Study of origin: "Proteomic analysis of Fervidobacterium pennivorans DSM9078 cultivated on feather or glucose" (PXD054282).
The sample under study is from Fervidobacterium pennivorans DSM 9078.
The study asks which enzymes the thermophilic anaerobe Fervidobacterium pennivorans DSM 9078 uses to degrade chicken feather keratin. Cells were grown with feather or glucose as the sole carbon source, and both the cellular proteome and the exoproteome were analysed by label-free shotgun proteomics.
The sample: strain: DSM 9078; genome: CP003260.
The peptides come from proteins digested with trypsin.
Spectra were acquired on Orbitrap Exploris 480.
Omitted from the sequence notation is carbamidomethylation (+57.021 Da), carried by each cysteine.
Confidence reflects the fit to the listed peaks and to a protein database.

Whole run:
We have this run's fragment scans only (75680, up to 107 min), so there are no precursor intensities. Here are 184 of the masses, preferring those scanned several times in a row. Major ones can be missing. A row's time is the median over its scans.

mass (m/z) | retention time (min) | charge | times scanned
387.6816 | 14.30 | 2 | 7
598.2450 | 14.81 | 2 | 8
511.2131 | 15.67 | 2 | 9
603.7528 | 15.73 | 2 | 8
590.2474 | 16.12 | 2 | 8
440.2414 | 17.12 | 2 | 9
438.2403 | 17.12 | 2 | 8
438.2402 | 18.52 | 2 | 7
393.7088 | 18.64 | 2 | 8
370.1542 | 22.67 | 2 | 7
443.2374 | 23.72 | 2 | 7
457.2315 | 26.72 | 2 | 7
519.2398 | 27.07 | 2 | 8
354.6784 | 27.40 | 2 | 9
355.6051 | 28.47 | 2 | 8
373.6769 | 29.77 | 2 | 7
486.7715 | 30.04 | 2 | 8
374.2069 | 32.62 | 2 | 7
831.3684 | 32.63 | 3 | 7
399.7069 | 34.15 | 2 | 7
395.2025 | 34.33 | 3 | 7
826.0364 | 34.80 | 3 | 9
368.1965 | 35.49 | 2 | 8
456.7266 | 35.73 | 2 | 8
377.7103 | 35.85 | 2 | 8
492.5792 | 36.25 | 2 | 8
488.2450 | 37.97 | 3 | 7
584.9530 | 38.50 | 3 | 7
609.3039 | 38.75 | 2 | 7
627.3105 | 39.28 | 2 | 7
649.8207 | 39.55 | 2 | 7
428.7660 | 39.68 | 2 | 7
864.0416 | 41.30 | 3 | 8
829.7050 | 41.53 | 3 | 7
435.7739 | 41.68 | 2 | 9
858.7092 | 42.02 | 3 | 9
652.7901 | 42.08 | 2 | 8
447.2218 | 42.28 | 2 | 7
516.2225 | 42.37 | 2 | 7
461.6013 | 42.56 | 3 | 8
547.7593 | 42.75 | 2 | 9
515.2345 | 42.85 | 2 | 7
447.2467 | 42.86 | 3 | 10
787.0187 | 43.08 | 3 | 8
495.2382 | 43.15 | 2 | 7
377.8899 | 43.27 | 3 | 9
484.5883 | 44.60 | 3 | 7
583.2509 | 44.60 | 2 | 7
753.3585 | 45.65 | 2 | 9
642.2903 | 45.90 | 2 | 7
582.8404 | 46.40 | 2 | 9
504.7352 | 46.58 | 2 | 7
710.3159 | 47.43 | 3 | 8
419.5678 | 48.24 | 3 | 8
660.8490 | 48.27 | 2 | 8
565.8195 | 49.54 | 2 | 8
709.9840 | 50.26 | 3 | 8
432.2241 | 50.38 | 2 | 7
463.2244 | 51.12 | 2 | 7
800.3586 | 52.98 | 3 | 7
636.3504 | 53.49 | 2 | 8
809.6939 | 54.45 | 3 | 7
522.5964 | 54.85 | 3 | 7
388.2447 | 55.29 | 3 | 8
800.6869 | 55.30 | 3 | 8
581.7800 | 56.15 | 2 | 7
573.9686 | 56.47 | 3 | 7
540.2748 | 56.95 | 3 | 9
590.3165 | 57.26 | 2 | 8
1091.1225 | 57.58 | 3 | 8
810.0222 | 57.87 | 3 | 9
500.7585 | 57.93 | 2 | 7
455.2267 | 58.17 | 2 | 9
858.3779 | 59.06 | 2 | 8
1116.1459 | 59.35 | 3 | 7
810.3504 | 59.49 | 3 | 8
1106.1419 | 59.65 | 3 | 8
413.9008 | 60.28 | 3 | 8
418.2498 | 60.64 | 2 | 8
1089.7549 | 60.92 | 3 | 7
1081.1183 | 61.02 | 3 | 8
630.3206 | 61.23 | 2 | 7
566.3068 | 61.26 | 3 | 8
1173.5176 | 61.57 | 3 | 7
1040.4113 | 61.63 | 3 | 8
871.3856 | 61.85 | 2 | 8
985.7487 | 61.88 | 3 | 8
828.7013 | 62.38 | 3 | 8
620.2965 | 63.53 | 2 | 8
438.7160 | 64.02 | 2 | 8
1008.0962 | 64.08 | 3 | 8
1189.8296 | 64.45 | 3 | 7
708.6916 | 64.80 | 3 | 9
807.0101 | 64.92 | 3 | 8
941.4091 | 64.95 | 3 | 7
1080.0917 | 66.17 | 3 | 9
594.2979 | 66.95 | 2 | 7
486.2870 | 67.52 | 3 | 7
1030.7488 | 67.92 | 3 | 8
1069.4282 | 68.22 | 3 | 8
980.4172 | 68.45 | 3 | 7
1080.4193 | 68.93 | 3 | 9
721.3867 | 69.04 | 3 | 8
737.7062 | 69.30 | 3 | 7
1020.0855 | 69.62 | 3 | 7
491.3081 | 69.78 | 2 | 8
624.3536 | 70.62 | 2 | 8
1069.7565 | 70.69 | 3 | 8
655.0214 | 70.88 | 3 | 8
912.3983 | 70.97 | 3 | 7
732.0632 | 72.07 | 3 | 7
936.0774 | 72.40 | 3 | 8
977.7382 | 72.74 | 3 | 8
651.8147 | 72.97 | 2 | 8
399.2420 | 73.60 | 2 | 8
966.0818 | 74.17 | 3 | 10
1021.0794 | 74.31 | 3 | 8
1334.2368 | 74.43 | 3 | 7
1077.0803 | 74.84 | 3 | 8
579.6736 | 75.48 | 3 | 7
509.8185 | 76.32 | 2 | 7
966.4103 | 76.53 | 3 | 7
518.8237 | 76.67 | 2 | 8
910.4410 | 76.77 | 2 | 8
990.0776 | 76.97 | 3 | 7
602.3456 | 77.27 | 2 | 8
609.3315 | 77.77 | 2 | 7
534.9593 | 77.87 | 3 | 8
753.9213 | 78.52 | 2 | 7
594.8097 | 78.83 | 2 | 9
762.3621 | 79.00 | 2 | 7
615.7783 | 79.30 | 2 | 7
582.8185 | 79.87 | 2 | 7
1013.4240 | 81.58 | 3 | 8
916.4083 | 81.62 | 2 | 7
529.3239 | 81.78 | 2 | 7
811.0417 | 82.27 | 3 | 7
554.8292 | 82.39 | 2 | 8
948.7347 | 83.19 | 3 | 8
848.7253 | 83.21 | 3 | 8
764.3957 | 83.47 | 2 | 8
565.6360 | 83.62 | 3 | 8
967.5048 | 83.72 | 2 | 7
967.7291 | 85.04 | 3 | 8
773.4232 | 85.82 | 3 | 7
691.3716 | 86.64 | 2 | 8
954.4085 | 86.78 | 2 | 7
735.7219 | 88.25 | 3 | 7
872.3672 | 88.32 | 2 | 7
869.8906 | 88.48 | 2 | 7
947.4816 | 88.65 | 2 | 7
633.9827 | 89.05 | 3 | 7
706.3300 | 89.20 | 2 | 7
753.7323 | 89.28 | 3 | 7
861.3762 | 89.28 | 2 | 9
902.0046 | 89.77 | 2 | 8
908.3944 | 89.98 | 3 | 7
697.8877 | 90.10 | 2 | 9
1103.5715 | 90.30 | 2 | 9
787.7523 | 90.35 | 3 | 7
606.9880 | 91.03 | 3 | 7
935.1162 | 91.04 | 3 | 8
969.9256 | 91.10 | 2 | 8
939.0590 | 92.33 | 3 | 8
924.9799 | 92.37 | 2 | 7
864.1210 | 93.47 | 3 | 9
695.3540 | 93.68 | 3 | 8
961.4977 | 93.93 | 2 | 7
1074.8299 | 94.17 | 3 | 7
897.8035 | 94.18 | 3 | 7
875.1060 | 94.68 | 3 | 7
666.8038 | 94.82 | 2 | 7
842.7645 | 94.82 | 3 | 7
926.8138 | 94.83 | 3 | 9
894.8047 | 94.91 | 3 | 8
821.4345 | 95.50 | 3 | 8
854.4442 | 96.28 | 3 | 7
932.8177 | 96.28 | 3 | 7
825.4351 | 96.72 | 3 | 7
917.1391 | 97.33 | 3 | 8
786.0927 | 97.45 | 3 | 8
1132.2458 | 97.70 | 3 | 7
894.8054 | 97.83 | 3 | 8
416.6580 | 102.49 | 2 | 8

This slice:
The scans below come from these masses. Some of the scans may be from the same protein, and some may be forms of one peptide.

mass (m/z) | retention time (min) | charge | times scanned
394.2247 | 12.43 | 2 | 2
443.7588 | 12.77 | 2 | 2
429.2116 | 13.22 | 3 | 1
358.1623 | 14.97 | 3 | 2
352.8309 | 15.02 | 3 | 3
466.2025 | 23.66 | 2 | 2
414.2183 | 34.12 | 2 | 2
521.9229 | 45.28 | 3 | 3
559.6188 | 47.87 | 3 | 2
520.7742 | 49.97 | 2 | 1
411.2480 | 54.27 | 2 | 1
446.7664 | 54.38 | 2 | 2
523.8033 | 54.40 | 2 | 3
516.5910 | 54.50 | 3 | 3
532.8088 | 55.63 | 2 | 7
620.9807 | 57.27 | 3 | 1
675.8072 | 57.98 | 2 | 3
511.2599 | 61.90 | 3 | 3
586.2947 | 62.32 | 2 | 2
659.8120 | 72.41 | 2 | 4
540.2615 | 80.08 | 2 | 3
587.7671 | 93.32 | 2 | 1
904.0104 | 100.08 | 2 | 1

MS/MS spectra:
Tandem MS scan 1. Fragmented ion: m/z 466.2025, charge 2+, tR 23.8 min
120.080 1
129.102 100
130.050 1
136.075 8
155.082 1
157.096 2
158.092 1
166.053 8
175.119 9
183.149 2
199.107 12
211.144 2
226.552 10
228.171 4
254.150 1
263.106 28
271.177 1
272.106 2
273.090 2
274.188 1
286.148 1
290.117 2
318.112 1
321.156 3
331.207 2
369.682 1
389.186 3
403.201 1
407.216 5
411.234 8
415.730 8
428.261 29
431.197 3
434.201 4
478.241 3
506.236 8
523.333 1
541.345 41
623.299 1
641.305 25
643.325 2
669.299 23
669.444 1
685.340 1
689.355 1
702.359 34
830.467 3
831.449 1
Peptide candidates:
1. ERGYYPM[Oxidation] | 95%
Marked peaks: 136.075 immonium Y, 166.053 y1, 199.107 y2-CH4SO, 263.106 y2, 286.148 b2, 434.201 p-CH4SO^2+, 478.241 a4, 506.236 b4, 641.305 a5, 669.299 b5

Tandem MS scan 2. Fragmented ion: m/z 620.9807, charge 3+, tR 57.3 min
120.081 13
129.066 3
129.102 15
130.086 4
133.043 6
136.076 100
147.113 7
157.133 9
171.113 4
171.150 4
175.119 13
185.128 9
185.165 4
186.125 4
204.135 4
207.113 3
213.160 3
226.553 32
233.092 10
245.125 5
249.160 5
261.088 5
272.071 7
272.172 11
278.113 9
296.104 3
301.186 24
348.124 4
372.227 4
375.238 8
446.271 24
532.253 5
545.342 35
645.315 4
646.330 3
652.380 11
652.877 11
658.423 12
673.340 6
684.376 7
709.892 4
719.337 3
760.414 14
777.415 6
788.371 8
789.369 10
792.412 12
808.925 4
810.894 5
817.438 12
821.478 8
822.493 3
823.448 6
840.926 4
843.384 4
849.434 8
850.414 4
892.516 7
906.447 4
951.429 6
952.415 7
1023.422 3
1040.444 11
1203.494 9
Peptide candidates:
1. YNTDM[Oxidation]RTAAYIVAISR | 99%
Marked peaks: 136.076 immonium Y, 157.133 internal AI-CO, 171.113 internal VA, 175.119 y1, 185.128 internal AI, 185.165 internal IV-CO, 213.160 internal IV, 245.125 y2-NH3, 261.088 b2-NH3, 278.113 b2, 375.238 y3, 446.271 y4, 545.342 y5, 652.380 y12-CH4SO^2+, 652.877 y12-CH4SO^2+ M+1, 658.423 y6, 684.376 y12^2+, 760.414 y14-CH4SO^2+, 792.412 y14^2+, 817.438 y15-CH4SO^2+, 840.926 y15-NH3^2+, 849.434 y15^2+, 892.516 y8, 1023.422 b9-NH3, 1040.444 b9

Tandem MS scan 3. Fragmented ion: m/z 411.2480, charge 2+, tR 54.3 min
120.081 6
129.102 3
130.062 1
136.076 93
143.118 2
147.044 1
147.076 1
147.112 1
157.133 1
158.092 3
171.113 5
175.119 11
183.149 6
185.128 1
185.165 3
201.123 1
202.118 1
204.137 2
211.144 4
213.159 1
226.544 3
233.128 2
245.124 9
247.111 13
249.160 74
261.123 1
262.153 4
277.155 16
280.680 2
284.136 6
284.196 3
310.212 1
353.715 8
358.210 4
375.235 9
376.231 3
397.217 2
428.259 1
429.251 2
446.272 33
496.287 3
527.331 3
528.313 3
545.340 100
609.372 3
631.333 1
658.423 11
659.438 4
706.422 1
Compared with scan 2, the neutral mass is about 1039.44 Da lighter. Shared peaks include scan 2's y1, y3, y4, y5 and y6.
Peptide candidates:
1. YIVAISR | 99%
Marked peaks: 136.076 immonium Y, 143.118 internal VA-CO, 157.133 internal AI-CO, 158.092 y1-NH3, 171.113 internal VA, 175.119 y1, 185.128 internal AI, 185.165 internal IV-CO, 201.123 internal IS, 213.159 internal IV, 245.124 y2-NH3, 249.160 a2, 262.153 y2, 277.155 b2, 284.196 internal IVA, 358.210 b3-H2O, 375.235 y3, 428.259 y4-H2O, 429.251 b4-H2O, 446.272 y4, 527.331 y5-H2O, 528.313 y5-NH3, 545.340 y5, 658.423 y6

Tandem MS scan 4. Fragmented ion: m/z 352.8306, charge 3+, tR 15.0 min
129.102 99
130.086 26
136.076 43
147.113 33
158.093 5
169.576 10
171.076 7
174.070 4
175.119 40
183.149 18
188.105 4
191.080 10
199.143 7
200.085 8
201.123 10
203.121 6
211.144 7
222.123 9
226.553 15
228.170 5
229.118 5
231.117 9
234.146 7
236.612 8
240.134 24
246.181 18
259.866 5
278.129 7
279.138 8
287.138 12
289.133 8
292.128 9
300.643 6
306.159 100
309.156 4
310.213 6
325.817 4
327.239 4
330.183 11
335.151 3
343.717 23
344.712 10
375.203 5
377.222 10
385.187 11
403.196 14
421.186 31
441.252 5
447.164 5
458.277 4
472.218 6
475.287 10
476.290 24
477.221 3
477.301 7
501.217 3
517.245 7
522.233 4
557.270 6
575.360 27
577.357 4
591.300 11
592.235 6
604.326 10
Peptide candidates:
1. EKYNTDMR | 98%
Marked peaks: 136.076 immonium Y, 158.093 y1-NH3, 175.119 y1, 240.134 b2-H2O, 289.133 y2-NH3, 306.159 y2, 403.196 b3-H2O, 421.186 y3, 517.245 b4-H2O, 522.233 y4

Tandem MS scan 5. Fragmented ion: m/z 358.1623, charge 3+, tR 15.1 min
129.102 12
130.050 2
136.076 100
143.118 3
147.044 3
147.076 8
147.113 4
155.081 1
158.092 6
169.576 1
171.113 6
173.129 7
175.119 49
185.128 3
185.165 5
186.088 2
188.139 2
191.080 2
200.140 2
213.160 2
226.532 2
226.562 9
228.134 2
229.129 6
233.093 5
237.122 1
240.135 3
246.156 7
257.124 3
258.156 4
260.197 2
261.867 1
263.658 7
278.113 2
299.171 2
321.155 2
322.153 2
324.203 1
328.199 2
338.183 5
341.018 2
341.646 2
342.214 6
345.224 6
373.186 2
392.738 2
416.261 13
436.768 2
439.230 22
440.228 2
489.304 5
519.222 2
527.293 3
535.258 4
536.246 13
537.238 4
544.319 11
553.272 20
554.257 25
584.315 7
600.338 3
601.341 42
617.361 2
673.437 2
Peptide candidates:
1. EKYNTDM[Oxidation]R | 85%
Marked peaks: 136.076 immonium Y, 158.092 y1-NH3, 175.119 y1, 240.135 b2-H2O, 258.156 y2-CH4SO, 322.153 y2, 373.186 y3-CH4SO, 535.258 b4
Probable second peptide in the scan: IGQAVAR (2+, m/z 357.72): 171.113 b2, 246.156 y2, 299.171 b3, 345.224 y3, 416.261 y4, 544.319 y5, 601.341 y6

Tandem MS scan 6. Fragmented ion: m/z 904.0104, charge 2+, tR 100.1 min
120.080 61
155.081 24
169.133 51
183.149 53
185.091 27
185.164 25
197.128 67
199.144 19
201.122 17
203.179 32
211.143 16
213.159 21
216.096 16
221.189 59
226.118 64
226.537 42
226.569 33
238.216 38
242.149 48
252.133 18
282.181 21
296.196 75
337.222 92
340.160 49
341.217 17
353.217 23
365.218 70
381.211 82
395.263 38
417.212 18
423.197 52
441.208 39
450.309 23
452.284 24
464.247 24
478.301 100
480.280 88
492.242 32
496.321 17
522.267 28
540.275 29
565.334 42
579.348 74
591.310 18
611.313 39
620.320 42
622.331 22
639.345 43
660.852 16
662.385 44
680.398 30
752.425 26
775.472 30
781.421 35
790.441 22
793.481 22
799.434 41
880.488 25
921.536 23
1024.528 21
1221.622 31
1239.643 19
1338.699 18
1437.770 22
Peptide candidates: no confident match

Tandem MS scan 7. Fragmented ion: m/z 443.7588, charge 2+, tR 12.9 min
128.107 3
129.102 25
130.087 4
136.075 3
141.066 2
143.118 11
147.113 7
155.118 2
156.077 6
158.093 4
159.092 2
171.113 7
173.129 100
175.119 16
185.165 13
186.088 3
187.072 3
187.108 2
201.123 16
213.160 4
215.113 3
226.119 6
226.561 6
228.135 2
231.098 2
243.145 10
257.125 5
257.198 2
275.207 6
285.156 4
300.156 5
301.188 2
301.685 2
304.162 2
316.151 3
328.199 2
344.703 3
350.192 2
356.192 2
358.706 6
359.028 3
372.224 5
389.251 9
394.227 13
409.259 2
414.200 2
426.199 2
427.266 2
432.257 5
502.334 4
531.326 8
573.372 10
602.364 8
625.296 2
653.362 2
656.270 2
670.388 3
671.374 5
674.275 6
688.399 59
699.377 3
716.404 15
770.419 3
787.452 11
Peptide candidates:
1. VANAVKER | 99%
Marked peaks: 143.118 a2, 158.093 y1-NH3, 171.113 b2, 175.119 y1, 257.125 internal ANA, 285.156 b3, 301.685 y5^2+, 304.162 y2, 328.199 a4, 350.192 y6-NH3^2+, 356.192 b4, 358.706 y6^2+, 394.227 y7^2+, 432.257 y3, 531.326 y4, 602.364 y5, 699.377 y6-NH3, 716.404 y6, 770.419 y7-NH3

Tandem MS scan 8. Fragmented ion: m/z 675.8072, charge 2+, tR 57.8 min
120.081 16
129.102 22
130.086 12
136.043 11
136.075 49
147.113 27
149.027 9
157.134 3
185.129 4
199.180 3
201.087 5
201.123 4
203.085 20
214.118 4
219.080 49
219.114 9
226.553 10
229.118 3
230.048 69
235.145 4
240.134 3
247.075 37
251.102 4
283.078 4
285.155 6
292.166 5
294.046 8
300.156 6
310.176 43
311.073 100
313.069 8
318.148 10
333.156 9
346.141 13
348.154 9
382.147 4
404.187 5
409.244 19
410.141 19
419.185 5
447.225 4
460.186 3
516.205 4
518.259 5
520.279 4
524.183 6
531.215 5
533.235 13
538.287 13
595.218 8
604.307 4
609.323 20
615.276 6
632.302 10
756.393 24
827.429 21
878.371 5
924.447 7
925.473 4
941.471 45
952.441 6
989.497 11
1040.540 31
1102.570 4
Peptide candidates:
1. M[Oxidation]M[Dioxidation]VNAFAEVYK | 90%
Marked peaks: 120.081 immonium F, 129.102 y1-H2O, 130.086 y1-NH3, 136.075 immonium Y, 147.113 y1, 201.087 internal AE, 201.123 internal EV-CO, 214.118 internal VN, 219.114 internal AF, 229.118 internal EV, 247.075 b2-CH4SO, 283.078 a2, 285.155 internal VNA, 292.166 y2-H2O, 300.156 internal AEV, 310.176 y2, 311.073 b2, 333.156 internal NAF, 346.141 b3-CH4SO, 348.154 internal FAE, 382.147 a3, 409.244 y3, 410.141 b3, 447.225 internal FAEV, 460.186 b4-CH4SO, 520.279 y4-H2O, 524.183 b4, 538.287 y4, 595.218 b5, 609.323 y5, 756.393 y6, 827.429 y7, 878.371 b8-CH4SO, 924.447 y8-NH3, 941.471 y8, 1040.540 y9

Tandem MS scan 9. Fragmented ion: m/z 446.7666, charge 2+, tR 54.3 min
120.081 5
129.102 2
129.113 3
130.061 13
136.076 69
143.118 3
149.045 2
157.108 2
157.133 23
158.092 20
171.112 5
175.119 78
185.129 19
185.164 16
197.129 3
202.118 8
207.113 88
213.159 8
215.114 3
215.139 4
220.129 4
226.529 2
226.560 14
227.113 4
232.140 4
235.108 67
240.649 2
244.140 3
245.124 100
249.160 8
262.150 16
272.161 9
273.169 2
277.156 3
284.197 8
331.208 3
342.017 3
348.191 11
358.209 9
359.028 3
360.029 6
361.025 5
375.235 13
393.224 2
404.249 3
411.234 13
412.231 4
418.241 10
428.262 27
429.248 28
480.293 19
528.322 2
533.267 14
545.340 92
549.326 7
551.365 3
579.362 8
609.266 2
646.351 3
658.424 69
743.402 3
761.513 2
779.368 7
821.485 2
Relative to scan 3, this peptide measures about 71.04 Da heavier. Shared peaks include scan 3's y1, y2, y3, y5 and y6. Moved by the same mass: scan 3's b2 to 348.191 (b3 here).
Peptide candidates:
1. AYIVAISR | 99%
Marked peaks: 129.113 immonium R, 136.076 immonium Y, 143.118 internal VA-CO, 157.108 y1-H2O, 157.133 internal AI-CO, 158.092 y1-NH3, 171.112 internal VA, 175.119 y1, 185.129 internal AI, 185.164 internal IV-CO, 207.113 a2, 213.159 internal IV, 235.108 b2, 244.140 y2-H2O, 245.124 y2-NH3, 249.160 internal YI-CO, 262.150 y2, 272.161 internal AIS, 277.156 internal YI, 284.197 internal IVA, 348.191 b3, 358.209 y3-NH3, 375.235 y3, 428.262 y4-H2O, 429.248 b4-H2O, 545.340 y5, 658.424 y6, 821.485 y7

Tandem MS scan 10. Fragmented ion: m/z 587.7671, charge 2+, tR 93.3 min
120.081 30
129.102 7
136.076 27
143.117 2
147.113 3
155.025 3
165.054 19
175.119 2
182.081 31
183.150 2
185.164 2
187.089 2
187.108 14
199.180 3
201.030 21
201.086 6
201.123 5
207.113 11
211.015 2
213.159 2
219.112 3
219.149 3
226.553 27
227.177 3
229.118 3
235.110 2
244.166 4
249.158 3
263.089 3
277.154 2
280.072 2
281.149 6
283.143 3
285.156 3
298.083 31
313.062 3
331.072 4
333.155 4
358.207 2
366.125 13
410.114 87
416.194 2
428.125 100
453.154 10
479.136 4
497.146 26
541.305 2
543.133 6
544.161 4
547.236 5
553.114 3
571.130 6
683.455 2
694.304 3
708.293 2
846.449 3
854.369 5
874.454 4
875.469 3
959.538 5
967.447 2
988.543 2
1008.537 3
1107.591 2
Peptide candidates:
1. MMVNAFAEVY | 80%
Marked peaks: 120.081 immonium F, 136.076 immonium Y, 182.081 y1, 263.089 b2, 281.149 y2, 547.236 b5, 694.304 b6

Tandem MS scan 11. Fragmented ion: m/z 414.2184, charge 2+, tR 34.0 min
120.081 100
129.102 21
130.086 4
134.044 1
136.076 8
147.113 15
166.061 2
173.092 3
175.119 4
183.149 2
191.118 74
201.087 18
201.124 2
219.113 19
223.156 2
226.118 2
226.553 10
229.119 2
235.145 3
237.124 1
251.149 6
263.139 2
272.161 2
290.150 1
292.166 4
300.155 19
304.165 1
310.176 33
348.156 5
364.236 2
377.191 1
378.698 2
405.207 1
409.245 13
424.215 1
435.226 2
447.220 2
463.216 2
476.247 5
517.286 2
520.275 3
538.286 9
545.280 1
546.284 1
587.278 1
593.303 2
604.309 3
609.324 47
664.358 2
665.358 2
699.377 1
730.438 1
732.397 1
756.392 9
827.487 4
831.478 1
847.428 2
Against scan 8, the neutral mass is about 523.18 Da lighter. The peaks in common include that scan's y1, y2, y3, y4, y5 and y6.
Peptide candidates:
1. AFAEVYK | 99%
Marked peaks: 120.081 immonium F, 129.102 y1-H2O, 130.086 y1-NH3, 136.076 immonium Y, 147.113 y1, 173.092 internal AE-CO, 191.118 a2, 201.087 internal AE, 201.124 internal EV-CO, 219.113 b2, 229.119 internal EV, 235.145 internal VY-CO, 263.139 internal VY, 290.150 b3, 292.166 y2-H2O, 300.155 internal AEV, 310.176 y2, 348.156 internal FAE, 378.698 y6^2+, 409.245 y3, 447.220 internal FAEV, 463.216 internal AEVY, 520.275 y4-H2O, 538.286 y4, 609.324 y5, 756.392 y6

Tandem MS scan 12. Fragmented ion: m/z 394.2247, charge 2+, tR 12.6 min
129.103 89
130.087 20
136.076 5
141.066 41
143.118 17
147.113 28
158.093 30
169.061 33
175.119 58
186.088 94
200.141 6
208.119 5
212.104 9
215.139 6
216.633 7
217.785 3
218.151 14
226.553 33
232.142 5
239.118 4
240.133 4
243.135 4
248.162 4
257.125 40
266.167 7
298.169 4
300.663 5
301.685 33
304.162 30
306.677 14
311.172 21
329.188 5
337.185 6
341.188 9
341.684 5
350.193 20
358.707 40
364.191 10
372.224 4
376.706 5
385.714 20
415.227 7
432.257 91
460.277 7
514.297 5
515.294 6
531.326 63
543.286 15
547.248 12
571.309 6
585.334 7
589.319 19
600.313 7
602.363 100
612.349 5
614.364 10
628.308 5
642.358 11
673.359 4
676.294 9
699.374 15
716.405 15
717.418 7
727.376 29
Relative to scan 7, this peptide measures about 99.07 Da lighter. The peaks in common include scan 7's y1, y2, y3, y4, y5, y5^2+, y6 and y6^2+. Moved by the same mass: that scan's b3 to 186.088 (b2 here), b4 to 257.125 (b3 here).
Peptide candidates:
1. ANAVKER | 99%
Marked peaks: 158.093 a2, 169.061 b2-NH3, 175.119 y1, 186.088 b2, 239.118 b3-H2O, 257.125 b3, 266.167 y4^2+, 301.685 y5^2+, 304.162 y2, 350.193 y6-NH3^2+, 358.707 y6^2+, 385.714 p-NH3^2+, 415.227 y3-NH3, 432.257 y3, 514.297 y4-NH3, 531.326 y4, 585.334 y5-NH3, 602.363 y5, 699.374 y6-NH3, 716.405 y6

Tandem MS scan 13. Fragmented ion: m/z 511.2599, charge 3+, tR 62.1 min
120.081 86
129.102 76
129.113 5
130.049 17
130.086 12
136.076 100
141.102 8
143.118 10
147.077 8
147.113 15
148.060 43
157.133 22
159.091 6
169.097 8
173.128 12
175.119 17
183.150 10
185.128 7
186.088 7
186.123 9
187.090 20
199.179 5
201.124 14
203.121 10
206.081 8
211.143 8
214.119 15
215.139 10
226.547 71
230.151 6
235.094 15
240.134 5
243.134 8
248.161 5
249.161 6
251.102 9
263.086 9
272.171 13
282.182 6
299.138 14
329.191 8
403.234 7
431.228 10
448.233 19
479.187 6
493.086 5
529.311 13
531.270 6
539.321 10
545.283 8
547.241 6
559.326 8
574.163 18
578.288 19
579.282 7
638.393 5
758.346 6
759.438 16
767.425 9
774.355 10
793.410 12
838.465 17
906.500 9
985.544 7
Peptide candidates:
1. MMVNAFAEVYKTK | 99%
Marked peaks: 120.081 immonium F, 129.102 y1-H2O, 130.086 y1-NH3, 136.076 immonium Y, 147.113 y1, 230.151 y2-H2O, 235.094 a2, 248.161 y2, 263.086 b2, 539.321 y4, 547.241 b5, 638.393 y5, 767.425 y6, 838.465 y7, 985.544 y8

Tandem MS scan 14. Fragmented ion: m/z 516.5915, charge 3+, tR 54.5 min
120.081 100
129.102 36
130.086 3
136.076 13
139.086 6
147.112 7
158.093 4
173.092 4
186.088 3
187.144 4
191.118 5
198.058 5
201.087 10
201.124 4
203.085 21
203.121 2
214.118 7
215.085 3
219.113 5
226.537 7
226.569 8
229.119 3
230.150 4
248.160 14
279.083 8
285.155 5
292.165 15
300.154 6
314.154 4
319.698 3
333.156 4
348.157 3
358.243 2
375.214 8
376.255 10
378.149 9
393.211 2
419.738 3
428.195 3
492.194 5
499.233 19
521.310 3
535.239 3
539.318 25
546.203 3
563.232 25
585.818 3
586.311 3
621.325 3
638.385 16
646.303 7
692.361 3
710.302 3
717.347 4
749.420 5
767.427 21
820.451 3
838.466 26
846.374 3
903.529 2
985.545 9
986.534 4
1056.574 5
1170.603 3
Compared with scan 13, the neutral mass is about 15.99 Da heavier. The peaks in common include that scan's y1, y2, y4, y5, y6, y7 and y8. Shifted by that mass: that scan's b2 to 279.083, b5 to 563.232.
Peptide candidates:
1. M[Oxidation]MVNAFAEVYKTK | 70%
2. MM[Oxidation]VNAFAEVYKTK | 30%
Marked peaks (top candidate): 120.081 immonium F, 129.102 y1-H2O, 130.086 y1-NH3, 136.076 immonium Y, 147.112 y1, 158.093 internal NA-CO, 173.092 internal AE-CO, 186.088 internal NA, 191.118 internal AF-CO, 201.087 internal AE, 201.124 internal EV-CO, 214.118 internal VN, 215.085 b2-CH4SO, 219.113 internal AF, 229.119 internal EV, 230.150 y2-H2O, 248.160 y2, 279.083 b2, 285.155 internal VNA, 292.165 internal YK, 300.154 internal AEV, 314.154 b3-CH4SO, 319.698 y5^2+, 333.156 internal NAF, 348.157 internal FAE, 358.243 y3-H2O, 375.214 y6-H2O^2+, 376.255 y3, 378.149 b3, 393.211 internal YKT, 419.738 y7^2+, 428.195 b4-CH4SO, 492.194 b4, 499.233 b5-CH4SO, 521.310 y4-H2O, 535.239 a5, 539.318 y4, 546.203 b5-NH3, 563.232 b5, 585.818 y10^2+, 638.385 y5, 646.303 b6-CH4SO, 692.361 y12-NH3^2+, 710.302 b6, 749.420 y6-H2O, 767.427 y6, 820.451 y7-H2O, 838.466 y7, 985.545 y8, 1056.574 y9, 1170.603 y10

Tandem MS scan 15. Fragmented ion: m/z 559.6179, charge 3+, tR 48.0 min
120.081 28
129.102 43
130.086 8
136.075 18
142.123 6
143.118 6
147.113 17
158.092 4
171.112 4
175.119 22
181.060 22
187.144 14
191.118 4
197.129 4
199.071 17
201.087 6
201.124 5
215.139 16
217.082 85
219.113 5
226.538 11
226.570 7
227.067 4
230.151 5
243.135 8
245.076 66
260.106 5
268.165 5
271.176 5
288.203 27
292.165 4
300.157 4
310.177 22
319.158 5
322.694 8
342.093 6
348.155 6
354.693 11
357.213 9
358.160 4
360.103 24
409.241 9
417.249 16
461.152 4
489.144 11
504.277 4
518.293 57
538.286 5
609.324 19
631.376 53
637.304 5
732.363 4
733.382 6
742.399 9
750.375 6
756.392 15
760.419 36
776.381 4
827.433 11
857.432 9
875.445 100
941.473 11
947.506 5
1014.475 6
Relative to scan 8, this peptide measures about 326.23 Da heavier. Shared peaks include that scan's y1, y2, y3, y4, y5, y6, y7 and y8. Moved by the same mass: scan 8's b2 to 637.304 (b5 here).
Peptide candidates:
1. LTKM[Oxidation]M[Oxidation]VNAFAEVYK | 99%
Marked peaks: 120.081 immonium F, 129.102 y1-H2O, 130.086 y1-NH3, 136.075 immonium Y, 147.113 y1, 187.144 a2, 197.129 b2-H2O, 215.139 b2, 292.165 y2-H2O, 300.157 internal AEV, 310.177 y2, 319.158 b5^2+, 348.155 internal FAE, 409.241 y3, 538.286 y4, 609.324 y5, 637.304 b5, 756.392 y6, 827.433 y7, 941.473 y8

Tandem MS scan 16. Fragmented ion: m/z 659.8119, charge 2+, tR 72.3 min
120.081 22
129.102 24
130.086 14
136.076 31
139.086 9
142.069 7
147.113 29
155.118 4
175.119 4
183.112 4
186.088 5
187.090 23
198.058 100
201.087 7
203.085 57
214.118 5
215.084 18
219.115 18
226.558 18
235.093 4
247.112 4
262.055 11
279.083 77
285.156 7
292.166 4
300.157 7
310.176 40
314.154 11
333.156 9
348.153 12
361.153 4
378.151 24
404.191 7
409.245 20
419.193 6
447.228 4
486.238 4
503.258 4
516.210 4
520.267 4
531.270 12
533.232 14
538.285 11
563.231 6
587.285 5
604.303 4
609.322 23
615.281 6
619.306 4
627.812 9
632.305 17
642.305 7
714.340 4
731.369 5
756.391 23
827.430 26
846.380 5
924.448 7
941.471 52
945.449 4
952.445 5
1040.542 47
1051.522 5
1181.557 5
Against scan 8, the neutral mass is about 31.99 Da lighter. Shared peaks include scan 8's y2, y3, y4, y5, y6, y7, y8 and y9. Moved by the same mass: scan 8's b2 to 279.083, b3 to 378.151, b5 to 563.231.
Peptide candidates:
1. MM[Oxidation]VNAFAEVYK | 65%
2. M[Oxidation]MVNAFAEVYK | 35%
Marked peaks (top candidate): 120.081 immonium F, 129.102 y1-H2O, 130.086 y1-NH3, 136.076 immonium Y, 147.113 y1, 186.088 internal NA, 201.087 internal AE, 214.118 internal VN, 215.084 b2-CH4SO, 219.115 internal M[Oxidation]V-CO, 247.112 internal M[Oxidation]V, 279.083 b2, 285.156 internal VNA, 292.166 y2-H2O, 300.157 internal AEV, 310.176 y2, 314.154 b3-CH4SO, 333.156 internal NAF, 348.153 internal FAE, 361.153 internal M[Oxidation]VN, 378.151 b3, 404.191 internal NAFA, 409.245 y3, 419.193 internal AFAE, 538.285 y4, 563.231 b5, 609.322 y5, 627.812 p-CH4SO^2+, 756.391 y6, 827.430 y7, 846.380 b8-CH4SO, 924.448 y8-NH3, 941.471 y8, 945.449 b9-CH4SO, 1040.542 y9

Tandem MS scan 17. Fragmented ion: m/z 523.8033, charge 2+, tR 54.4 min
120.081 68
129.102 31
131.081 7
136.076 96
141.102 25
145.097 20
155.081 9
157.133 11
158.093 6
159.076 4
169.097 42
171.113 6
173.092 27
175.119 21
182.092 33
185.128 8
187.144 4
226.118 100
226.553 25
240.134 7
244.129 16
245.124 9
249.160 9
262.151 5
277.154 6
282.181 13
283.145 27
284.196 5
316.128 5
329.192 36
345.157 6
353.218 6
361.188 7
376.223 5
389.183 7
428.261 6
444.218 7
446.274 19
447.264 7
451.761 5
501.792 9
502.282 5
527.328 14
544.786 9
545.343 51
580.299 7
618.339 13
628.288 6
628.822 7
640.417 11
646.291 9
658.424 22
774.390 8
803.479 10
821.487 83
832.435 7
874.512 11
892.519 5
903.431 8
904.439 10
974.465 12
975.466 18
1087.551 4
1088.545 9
Against scan 9, the neutral mass is about 154.07 Da heavier. Shared peaks include that scan's y1, y2, y5, y6 and y7. Moved by the same mass: scan 9's b2 to 389.183 (b4 here).
Peptide candidates:
1. T[Dehydrated]AAYIVAISR | 60%
Marked peaks: 136.076 immonium Y, 155.081 b2, 157.133 internal AI-CO, 158.093 y1-NH3, 171.113 internal VA, 175.119 y1, 185.128 internal AI, 226.118 b3, 245.124 y2-NH3, 249.160 internal YI-CO, 262.151 y2, 277.154 internal YI, 284.196 internal IVA, 361.188 a4, 376.223 internal YIV, 389.183 b4, 428.261 y4-H2O, 446.274 y4, 447.264 internal AYIV, 527.328 y5-H2O, 545.343 y5, 640.417 y6-H2O, 658.424 y6, 803.479 y7-H2O, 821.487 y7, 874.512 y8-H2O, 892.519 y8

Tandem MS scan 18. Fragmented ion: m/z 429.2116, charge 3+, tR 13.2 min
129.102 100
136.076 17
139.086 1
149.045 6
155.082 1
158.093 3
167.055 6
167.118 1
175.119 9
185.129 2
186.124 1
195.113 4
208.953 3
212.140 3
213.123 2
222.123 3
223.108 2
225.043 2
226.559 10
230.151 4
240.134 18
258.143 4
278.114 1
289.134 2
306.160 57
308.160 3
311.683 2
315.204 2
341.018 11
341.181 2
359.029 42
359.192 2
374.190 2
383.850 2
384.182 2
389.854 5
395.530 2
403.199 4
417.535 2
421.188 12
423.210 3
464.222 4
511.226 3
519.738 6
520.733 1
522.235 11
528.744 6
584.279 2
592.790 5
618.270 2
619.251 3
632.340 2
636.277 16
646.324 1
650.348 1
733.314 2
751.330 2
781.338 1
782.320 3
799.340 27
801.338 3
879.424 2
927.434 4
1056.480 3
Relative to scan 4, the neutral mass is about 229.14 Da heavier. Shared peaks include that scan's y1, y2, y3 and y4.
Peptide candidates:
1. TKEKYNTDMR | 99%
Marked peaks: 136.076 immonium Y, 158.093 y1-NH3, 175.119 y1, 212.140 b2-H2O, 213.123 b2-NH3, 230.151 b2, 240.134 internal KE-H2O, 258.143 internal KE, 278.114 internal YN, 289.134 y2-NH3, 306.160 y2, 341.181 b3-H2O, 359.192 b3, 374.190 b6-NH3^2+, 395.530 y9^3+, 421.188 y3, 423.210 p-H2O^3+, 464.222 y7^2+, 519.738 y8-H2O^2+, 522.235 y4, 528.744 y8^2+, 584.279 y9-NH3^2+, 592.790 y9^2+, 618.270 y5-H2O, 619.251 y5-NH3, 632.340 b5-H2O, 636.277 y5, 650.348 b5, 781.338 y6-H2O, 782.320 y6-NH3, 799.340 y6, 927.434 y7, 1056.480 y8

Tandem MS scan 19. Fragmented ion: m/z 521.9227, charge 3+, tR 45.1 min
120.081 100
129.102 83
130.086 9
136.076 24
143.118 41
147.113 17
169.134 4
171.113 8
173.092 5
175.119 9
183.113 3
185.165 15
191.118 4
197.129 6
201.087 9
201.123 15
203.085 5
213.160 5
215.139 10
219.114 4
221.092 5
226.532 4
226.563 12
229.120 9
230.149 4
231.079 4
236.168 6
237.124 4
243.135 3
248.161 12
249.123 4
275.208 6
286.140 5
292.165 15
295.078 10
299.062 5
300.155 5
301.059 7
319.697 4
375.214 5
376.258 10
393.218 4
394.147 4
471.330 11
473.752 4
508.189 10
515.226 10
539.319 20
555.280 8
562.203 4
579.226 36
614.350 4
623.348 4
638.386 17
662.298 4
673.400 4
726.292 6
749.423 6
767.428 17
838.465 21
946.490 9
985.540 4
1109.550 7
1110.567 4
Relative to scan 13, this peptide measures about 31.99 Da heavier. Shared peaks include scan 13's y1, y2, y4, y5, y6, y7 and y8. Shifted by that mass: that scan's b2 to 295.078, b5 to 579.226.
Peptide candidates:
1. M[Oxidation]M[Oxidation]VNAFAEVYKTK | 99%
Marked peaks: 120.081 immonium F, 129.102 y1-H2O, 130.086 y1-NH3, 136.076 immonium Y, 147.113 y1, 173.092 internal AE-CO, 191.118 internal AF-CO, 201.087 internal AE, 201.123 internal EV-CO, 219.114 internal AF, 229.120 internal EV, 230.149 y2-H2O, 231.079 b2-CH4SO, 248.161 y2, 292.165 internal YK, 295.078 b2, 300.155 internal AEV, 319.697 y5^2+, 375.214 y6-H2O^2+, 376.258 y3, 394.147 b3, 508.189 b4, 515.226 b5-CH4SO, 539.319 y4, 562.203 b5-NH3, 579.226 b5, 638.386 y5, 662.298 b6-CH4SO, 726.292 b6, 749.423 y6-H2O, 767.428 y6, 838.465 y7, 985.540 y8

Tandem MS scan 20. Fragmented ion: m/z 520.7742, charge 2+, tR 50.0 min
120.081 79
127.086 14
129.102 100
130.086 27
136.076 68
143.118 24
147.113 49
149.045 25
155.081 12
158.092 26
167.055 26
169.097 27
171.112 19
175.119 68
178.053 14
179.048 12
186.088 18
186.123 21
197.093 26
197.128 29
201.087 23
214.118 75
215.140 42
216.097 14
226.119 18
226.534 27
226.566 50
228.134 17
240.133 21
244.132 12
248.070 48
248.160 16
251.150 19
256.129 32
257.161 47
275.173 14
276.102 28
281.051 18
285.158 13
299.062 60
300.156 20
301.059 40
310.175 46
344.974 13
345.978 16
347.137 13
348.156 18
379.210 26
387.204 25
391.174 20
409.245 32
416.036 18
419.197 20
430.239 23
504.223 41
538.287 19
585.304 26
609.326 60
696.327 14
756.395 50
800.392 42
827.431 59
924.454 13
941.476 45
Against scan 11, the neutral mass is about 213.11 Da heavier. Recurring here: that scan's y1, y2, y3, y4, y5 and y6.
Peptide candidates:
1. VNAFAEVYK | 99%
Marked peaks: 120.081 immonium F, 129.102 y1-H2O, 130.086 y1-NH3, 136.076 immonium Y, 147.113 y1, 186.123 a2, 197.093 b2-NH3, 214.118 b2, 257.161 a3, 285.158 b3, 300.156 internal AEV, 310.175 y2, 348.156 internal FAE, 409.245 y3, 538.287 y4, 609.326 y5, 756.395 y6, 827.431 y7, 924.454 y8-NH3, 941.476 y8

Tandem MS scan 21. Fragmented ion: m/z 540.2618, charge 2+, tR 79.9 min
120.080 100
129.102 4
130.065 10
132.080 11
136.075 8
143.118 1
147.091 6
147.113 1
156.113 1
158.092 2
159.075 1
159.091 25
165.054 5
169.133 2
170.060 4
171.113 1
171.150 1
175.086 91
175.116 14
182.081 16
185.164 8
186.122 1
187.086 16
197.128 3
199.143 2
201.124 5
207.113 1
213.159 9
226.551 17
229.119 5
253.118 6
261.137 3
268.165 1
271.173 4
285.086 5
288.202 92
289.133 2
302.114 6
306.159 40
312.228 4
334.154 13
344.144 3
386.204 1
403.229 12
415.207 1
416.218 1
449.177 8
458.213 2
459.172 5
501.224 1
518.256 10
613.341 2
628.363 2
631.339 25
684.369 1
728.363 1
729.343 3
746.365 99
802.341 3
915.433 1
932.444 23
Peptide candidates:
1. FWDIDDIR | 99%
Marked peaks: 120.080 immonium F, 158.092 y1-NH3, 159.091 immonium W, 175.116 y1, 201.124 internal DI-CO, 229.119 internal DI, 271.173 y2-NH3, 288.202 y2, 302.114 internal WD, 306.159 a2, 334.154 b2, 344.144 internal DID, 386.204 y3-NH3, 403.229 y3, 449.177 b3, 458.213 y7-NH3^2+, 459.172 internal DIDD, 501.224 y4-NH3, 518.256 y4, 631.339 y5, 729.343 y6-NH3, 746.365 y6, 932.444 y7

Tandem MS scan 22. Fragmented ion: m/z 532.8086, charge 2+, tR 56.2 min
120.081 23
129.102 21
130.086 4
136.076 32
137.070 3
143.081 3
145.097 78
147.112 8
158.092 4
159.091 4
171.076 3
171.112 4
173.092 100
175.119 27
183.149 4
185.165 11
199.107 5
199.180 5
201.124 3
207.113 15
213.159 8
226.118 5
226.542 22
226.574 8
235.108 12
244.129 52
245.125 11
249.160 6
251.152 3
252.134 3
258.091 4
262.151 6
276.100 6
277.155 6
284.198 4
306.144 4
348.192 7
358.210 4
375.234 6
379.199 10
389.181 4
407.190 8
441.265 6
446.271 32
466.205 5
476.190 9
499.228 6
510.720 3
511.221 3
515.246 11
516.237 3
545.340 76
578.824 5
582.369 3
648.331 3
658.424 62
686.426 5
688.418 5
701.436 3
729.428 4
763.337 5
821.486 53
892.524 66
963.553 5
Against scan 9, the neutral mass is about 172.08 Da heavier. Recurring here: scan 9's y1, y2, y3, y5, y6 and y7. Moved by the same mass: that scan's b2 to 407.190 (b4 here).
Peptide candidates:
1. TAAYIVAISR | 99%
Marked peaks: 136.076 immonium Y, 143.081 internal AA, 145.097 a2, 158.092 y1-NH3, 171.112 internal VA, 173.092 b2, 175.119 y1, 185.165 internal IV-CO, 201.124 internal IS, 207.113 internal AY-CO, 213.159 internal IV, 226.118 b3-H2O, 235.108 internal AY, 244.129 b3, 245.125 y2-NH3, 249.160 internal YI-CO, 262.151 y2, 277.155 internal YI, 284.198 internal IVA, 306.144 internal AAY, 348.192 internal AYI, 358.210 y3-NH3, 375.234 y3, 379.199 a4, 389.181 b4-H2O, 407.190 b4, 446.271 y4, 545.340 y5, 658.424 y6, 821.486 y7, 892.524 y8, 963.553 y9

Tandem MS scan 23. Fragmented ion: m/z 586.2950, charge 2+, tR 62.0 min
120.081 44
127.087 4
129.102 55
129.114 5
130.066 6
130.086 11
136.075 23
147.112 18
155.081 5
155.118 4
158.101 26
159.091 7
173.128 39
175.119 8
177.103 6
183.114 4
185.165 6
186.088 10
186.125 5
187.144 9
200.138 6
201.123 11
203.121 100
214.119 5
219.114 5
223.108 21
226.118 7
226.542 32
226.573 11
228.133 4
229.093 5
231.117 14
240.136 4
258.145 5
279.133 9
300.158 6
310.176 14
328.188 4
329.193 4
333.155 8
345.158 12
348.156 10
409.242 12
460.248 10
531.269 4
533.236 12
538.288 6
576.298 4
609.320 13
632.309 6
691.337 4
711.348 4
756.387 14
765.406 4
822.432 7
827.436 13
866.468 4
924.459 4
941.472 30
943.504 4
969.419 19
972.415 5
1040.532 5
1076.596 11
Relative to scan 20, the neutral mass is about 131.04 Da heavier. Recurring here: scan 20's y1, y2, y3, y4, y5, y6, y7 and y8. Shifted by that mass: that scan's b2 to 345.158 (b3 here).
Peptide candidates:
1. MVNAFAEVYK | 99%
Marked peaks: 120.081 immonium F, 129.102 y1-H2O, 130.086 y1-NH3, 136.075 immonium Y, 147.112 y1, 186.088 internal NA, 186.125 internal VN-CO, 203.121 a2, 214.119 internal VN, 219.114 internal AF, 231.117 b2, 310.176 y2, 333.155 internal NAF, 345.158 b3, 348.156 internal FAE, 409.242 y3, 538.288 y4, 609.320 y5, 756.387 y6, 827.436 y7, 924.459 y8-NH3, 941.472 y8, 1040.532 y9

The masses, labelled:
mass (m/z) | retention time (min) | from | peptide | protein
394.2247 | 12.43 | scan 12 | ANAVKER | Glutamate dehydrogenase (H9UD41)
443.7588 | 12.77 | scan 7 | VANAVKER | Glutamate dehydrogenase (H9UD41)
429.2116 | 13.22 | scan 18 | TKEKYNTDMR | Glutamate dehydrogenase (H9UD41)
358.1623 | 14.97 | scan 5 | EKYNTDM[Oxidation]R | Glutamate dehydrogenase (H9UD41)
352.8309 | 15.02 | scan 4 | EKYNTDMR | Glutamate dehydrogenase (H9UD41)
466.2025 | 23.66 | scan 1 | ERGYYPM[Oxidation] | Glutamate dehydrogenase (H9UD41)
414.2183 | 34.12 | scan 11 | AFAEVYK | Glutamate dehydrogenase (H9UD41)
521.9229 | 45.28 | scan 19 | M[Oxidation]M[Oxidation]VNAFAEVYKTK | Glutamate dehydrogenase (H9UD41)
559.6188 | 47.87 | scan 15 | LTKM[Oxidation]M[Oxidation]VNAFAEVYK | Glutamate dehydrogenase (H9UD41)
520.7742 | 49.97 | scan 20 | VNAFAEVYK | Glutamate dehydrogenase (H9UD41)
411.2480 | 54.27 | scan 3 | YIVAISR | Glutamate dehydrogenase (H9UD41)
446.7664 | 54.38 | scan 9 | AYIVAISR | Glutamate dehydrogenase (H9UD41)
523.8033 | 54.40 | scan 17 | T[Dehydrated]AAYIVAISR (uncertain) | Glutamate dehydrogenase (H9UD41), if the peptide is right
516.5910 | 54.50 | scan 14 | M[Oxidation]MVNAFAEVYKTK (site uncertain) | Glutamate dehydrogenase (H9UD41)
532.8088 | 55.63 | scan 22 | TAAYIVAISR | Glutamate dehydrogenase (H9UD41)
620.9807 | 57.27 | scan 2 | YNTDM[Oxidation]RTAAYIVAISR | Glutamate dehydrogenase (H9UD41)
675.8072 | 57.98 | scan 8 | M[Oxidation]M[Dioxidation]VNAFAEVYK | Glutamate dehydrogenase (H9UD41)
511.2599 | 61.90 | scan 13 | MMVNAFAEVYKTK | Glutamate dehydrogenase (H9UD41)
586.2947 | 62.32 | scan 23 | MVNAFAEVYK | Glutamate dehydrogenase (H9UD41)
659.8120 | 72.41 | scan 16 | MM[Oxidation]VNAFAEVYK (site uncertain) | Glutamate dehydrogenase (H9UD41)
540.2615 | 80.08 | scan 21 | FWDIDDIR | Glutamate dehydrogenase (H9UD41)
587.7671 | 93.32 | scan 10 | MMVNAFAEVY (uncertain) | Glutamate dehydrogenase (H9UD41), if the peptide is right
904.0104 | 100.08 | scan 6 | no label | -

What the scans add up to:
- Scans 1, 2, 3, 4, 5, 7, 8, 9, 11, 12, 13, 14, 15, 16, 18, 19, 20, 21, 22 and 23: 16 peptides of Glutamate dehydrogenase (Ferpe_1357, H9UD41). These scans cover residues 371-378 and 381-427 of its 427 residues. Scans 10 and 17 may belong here too.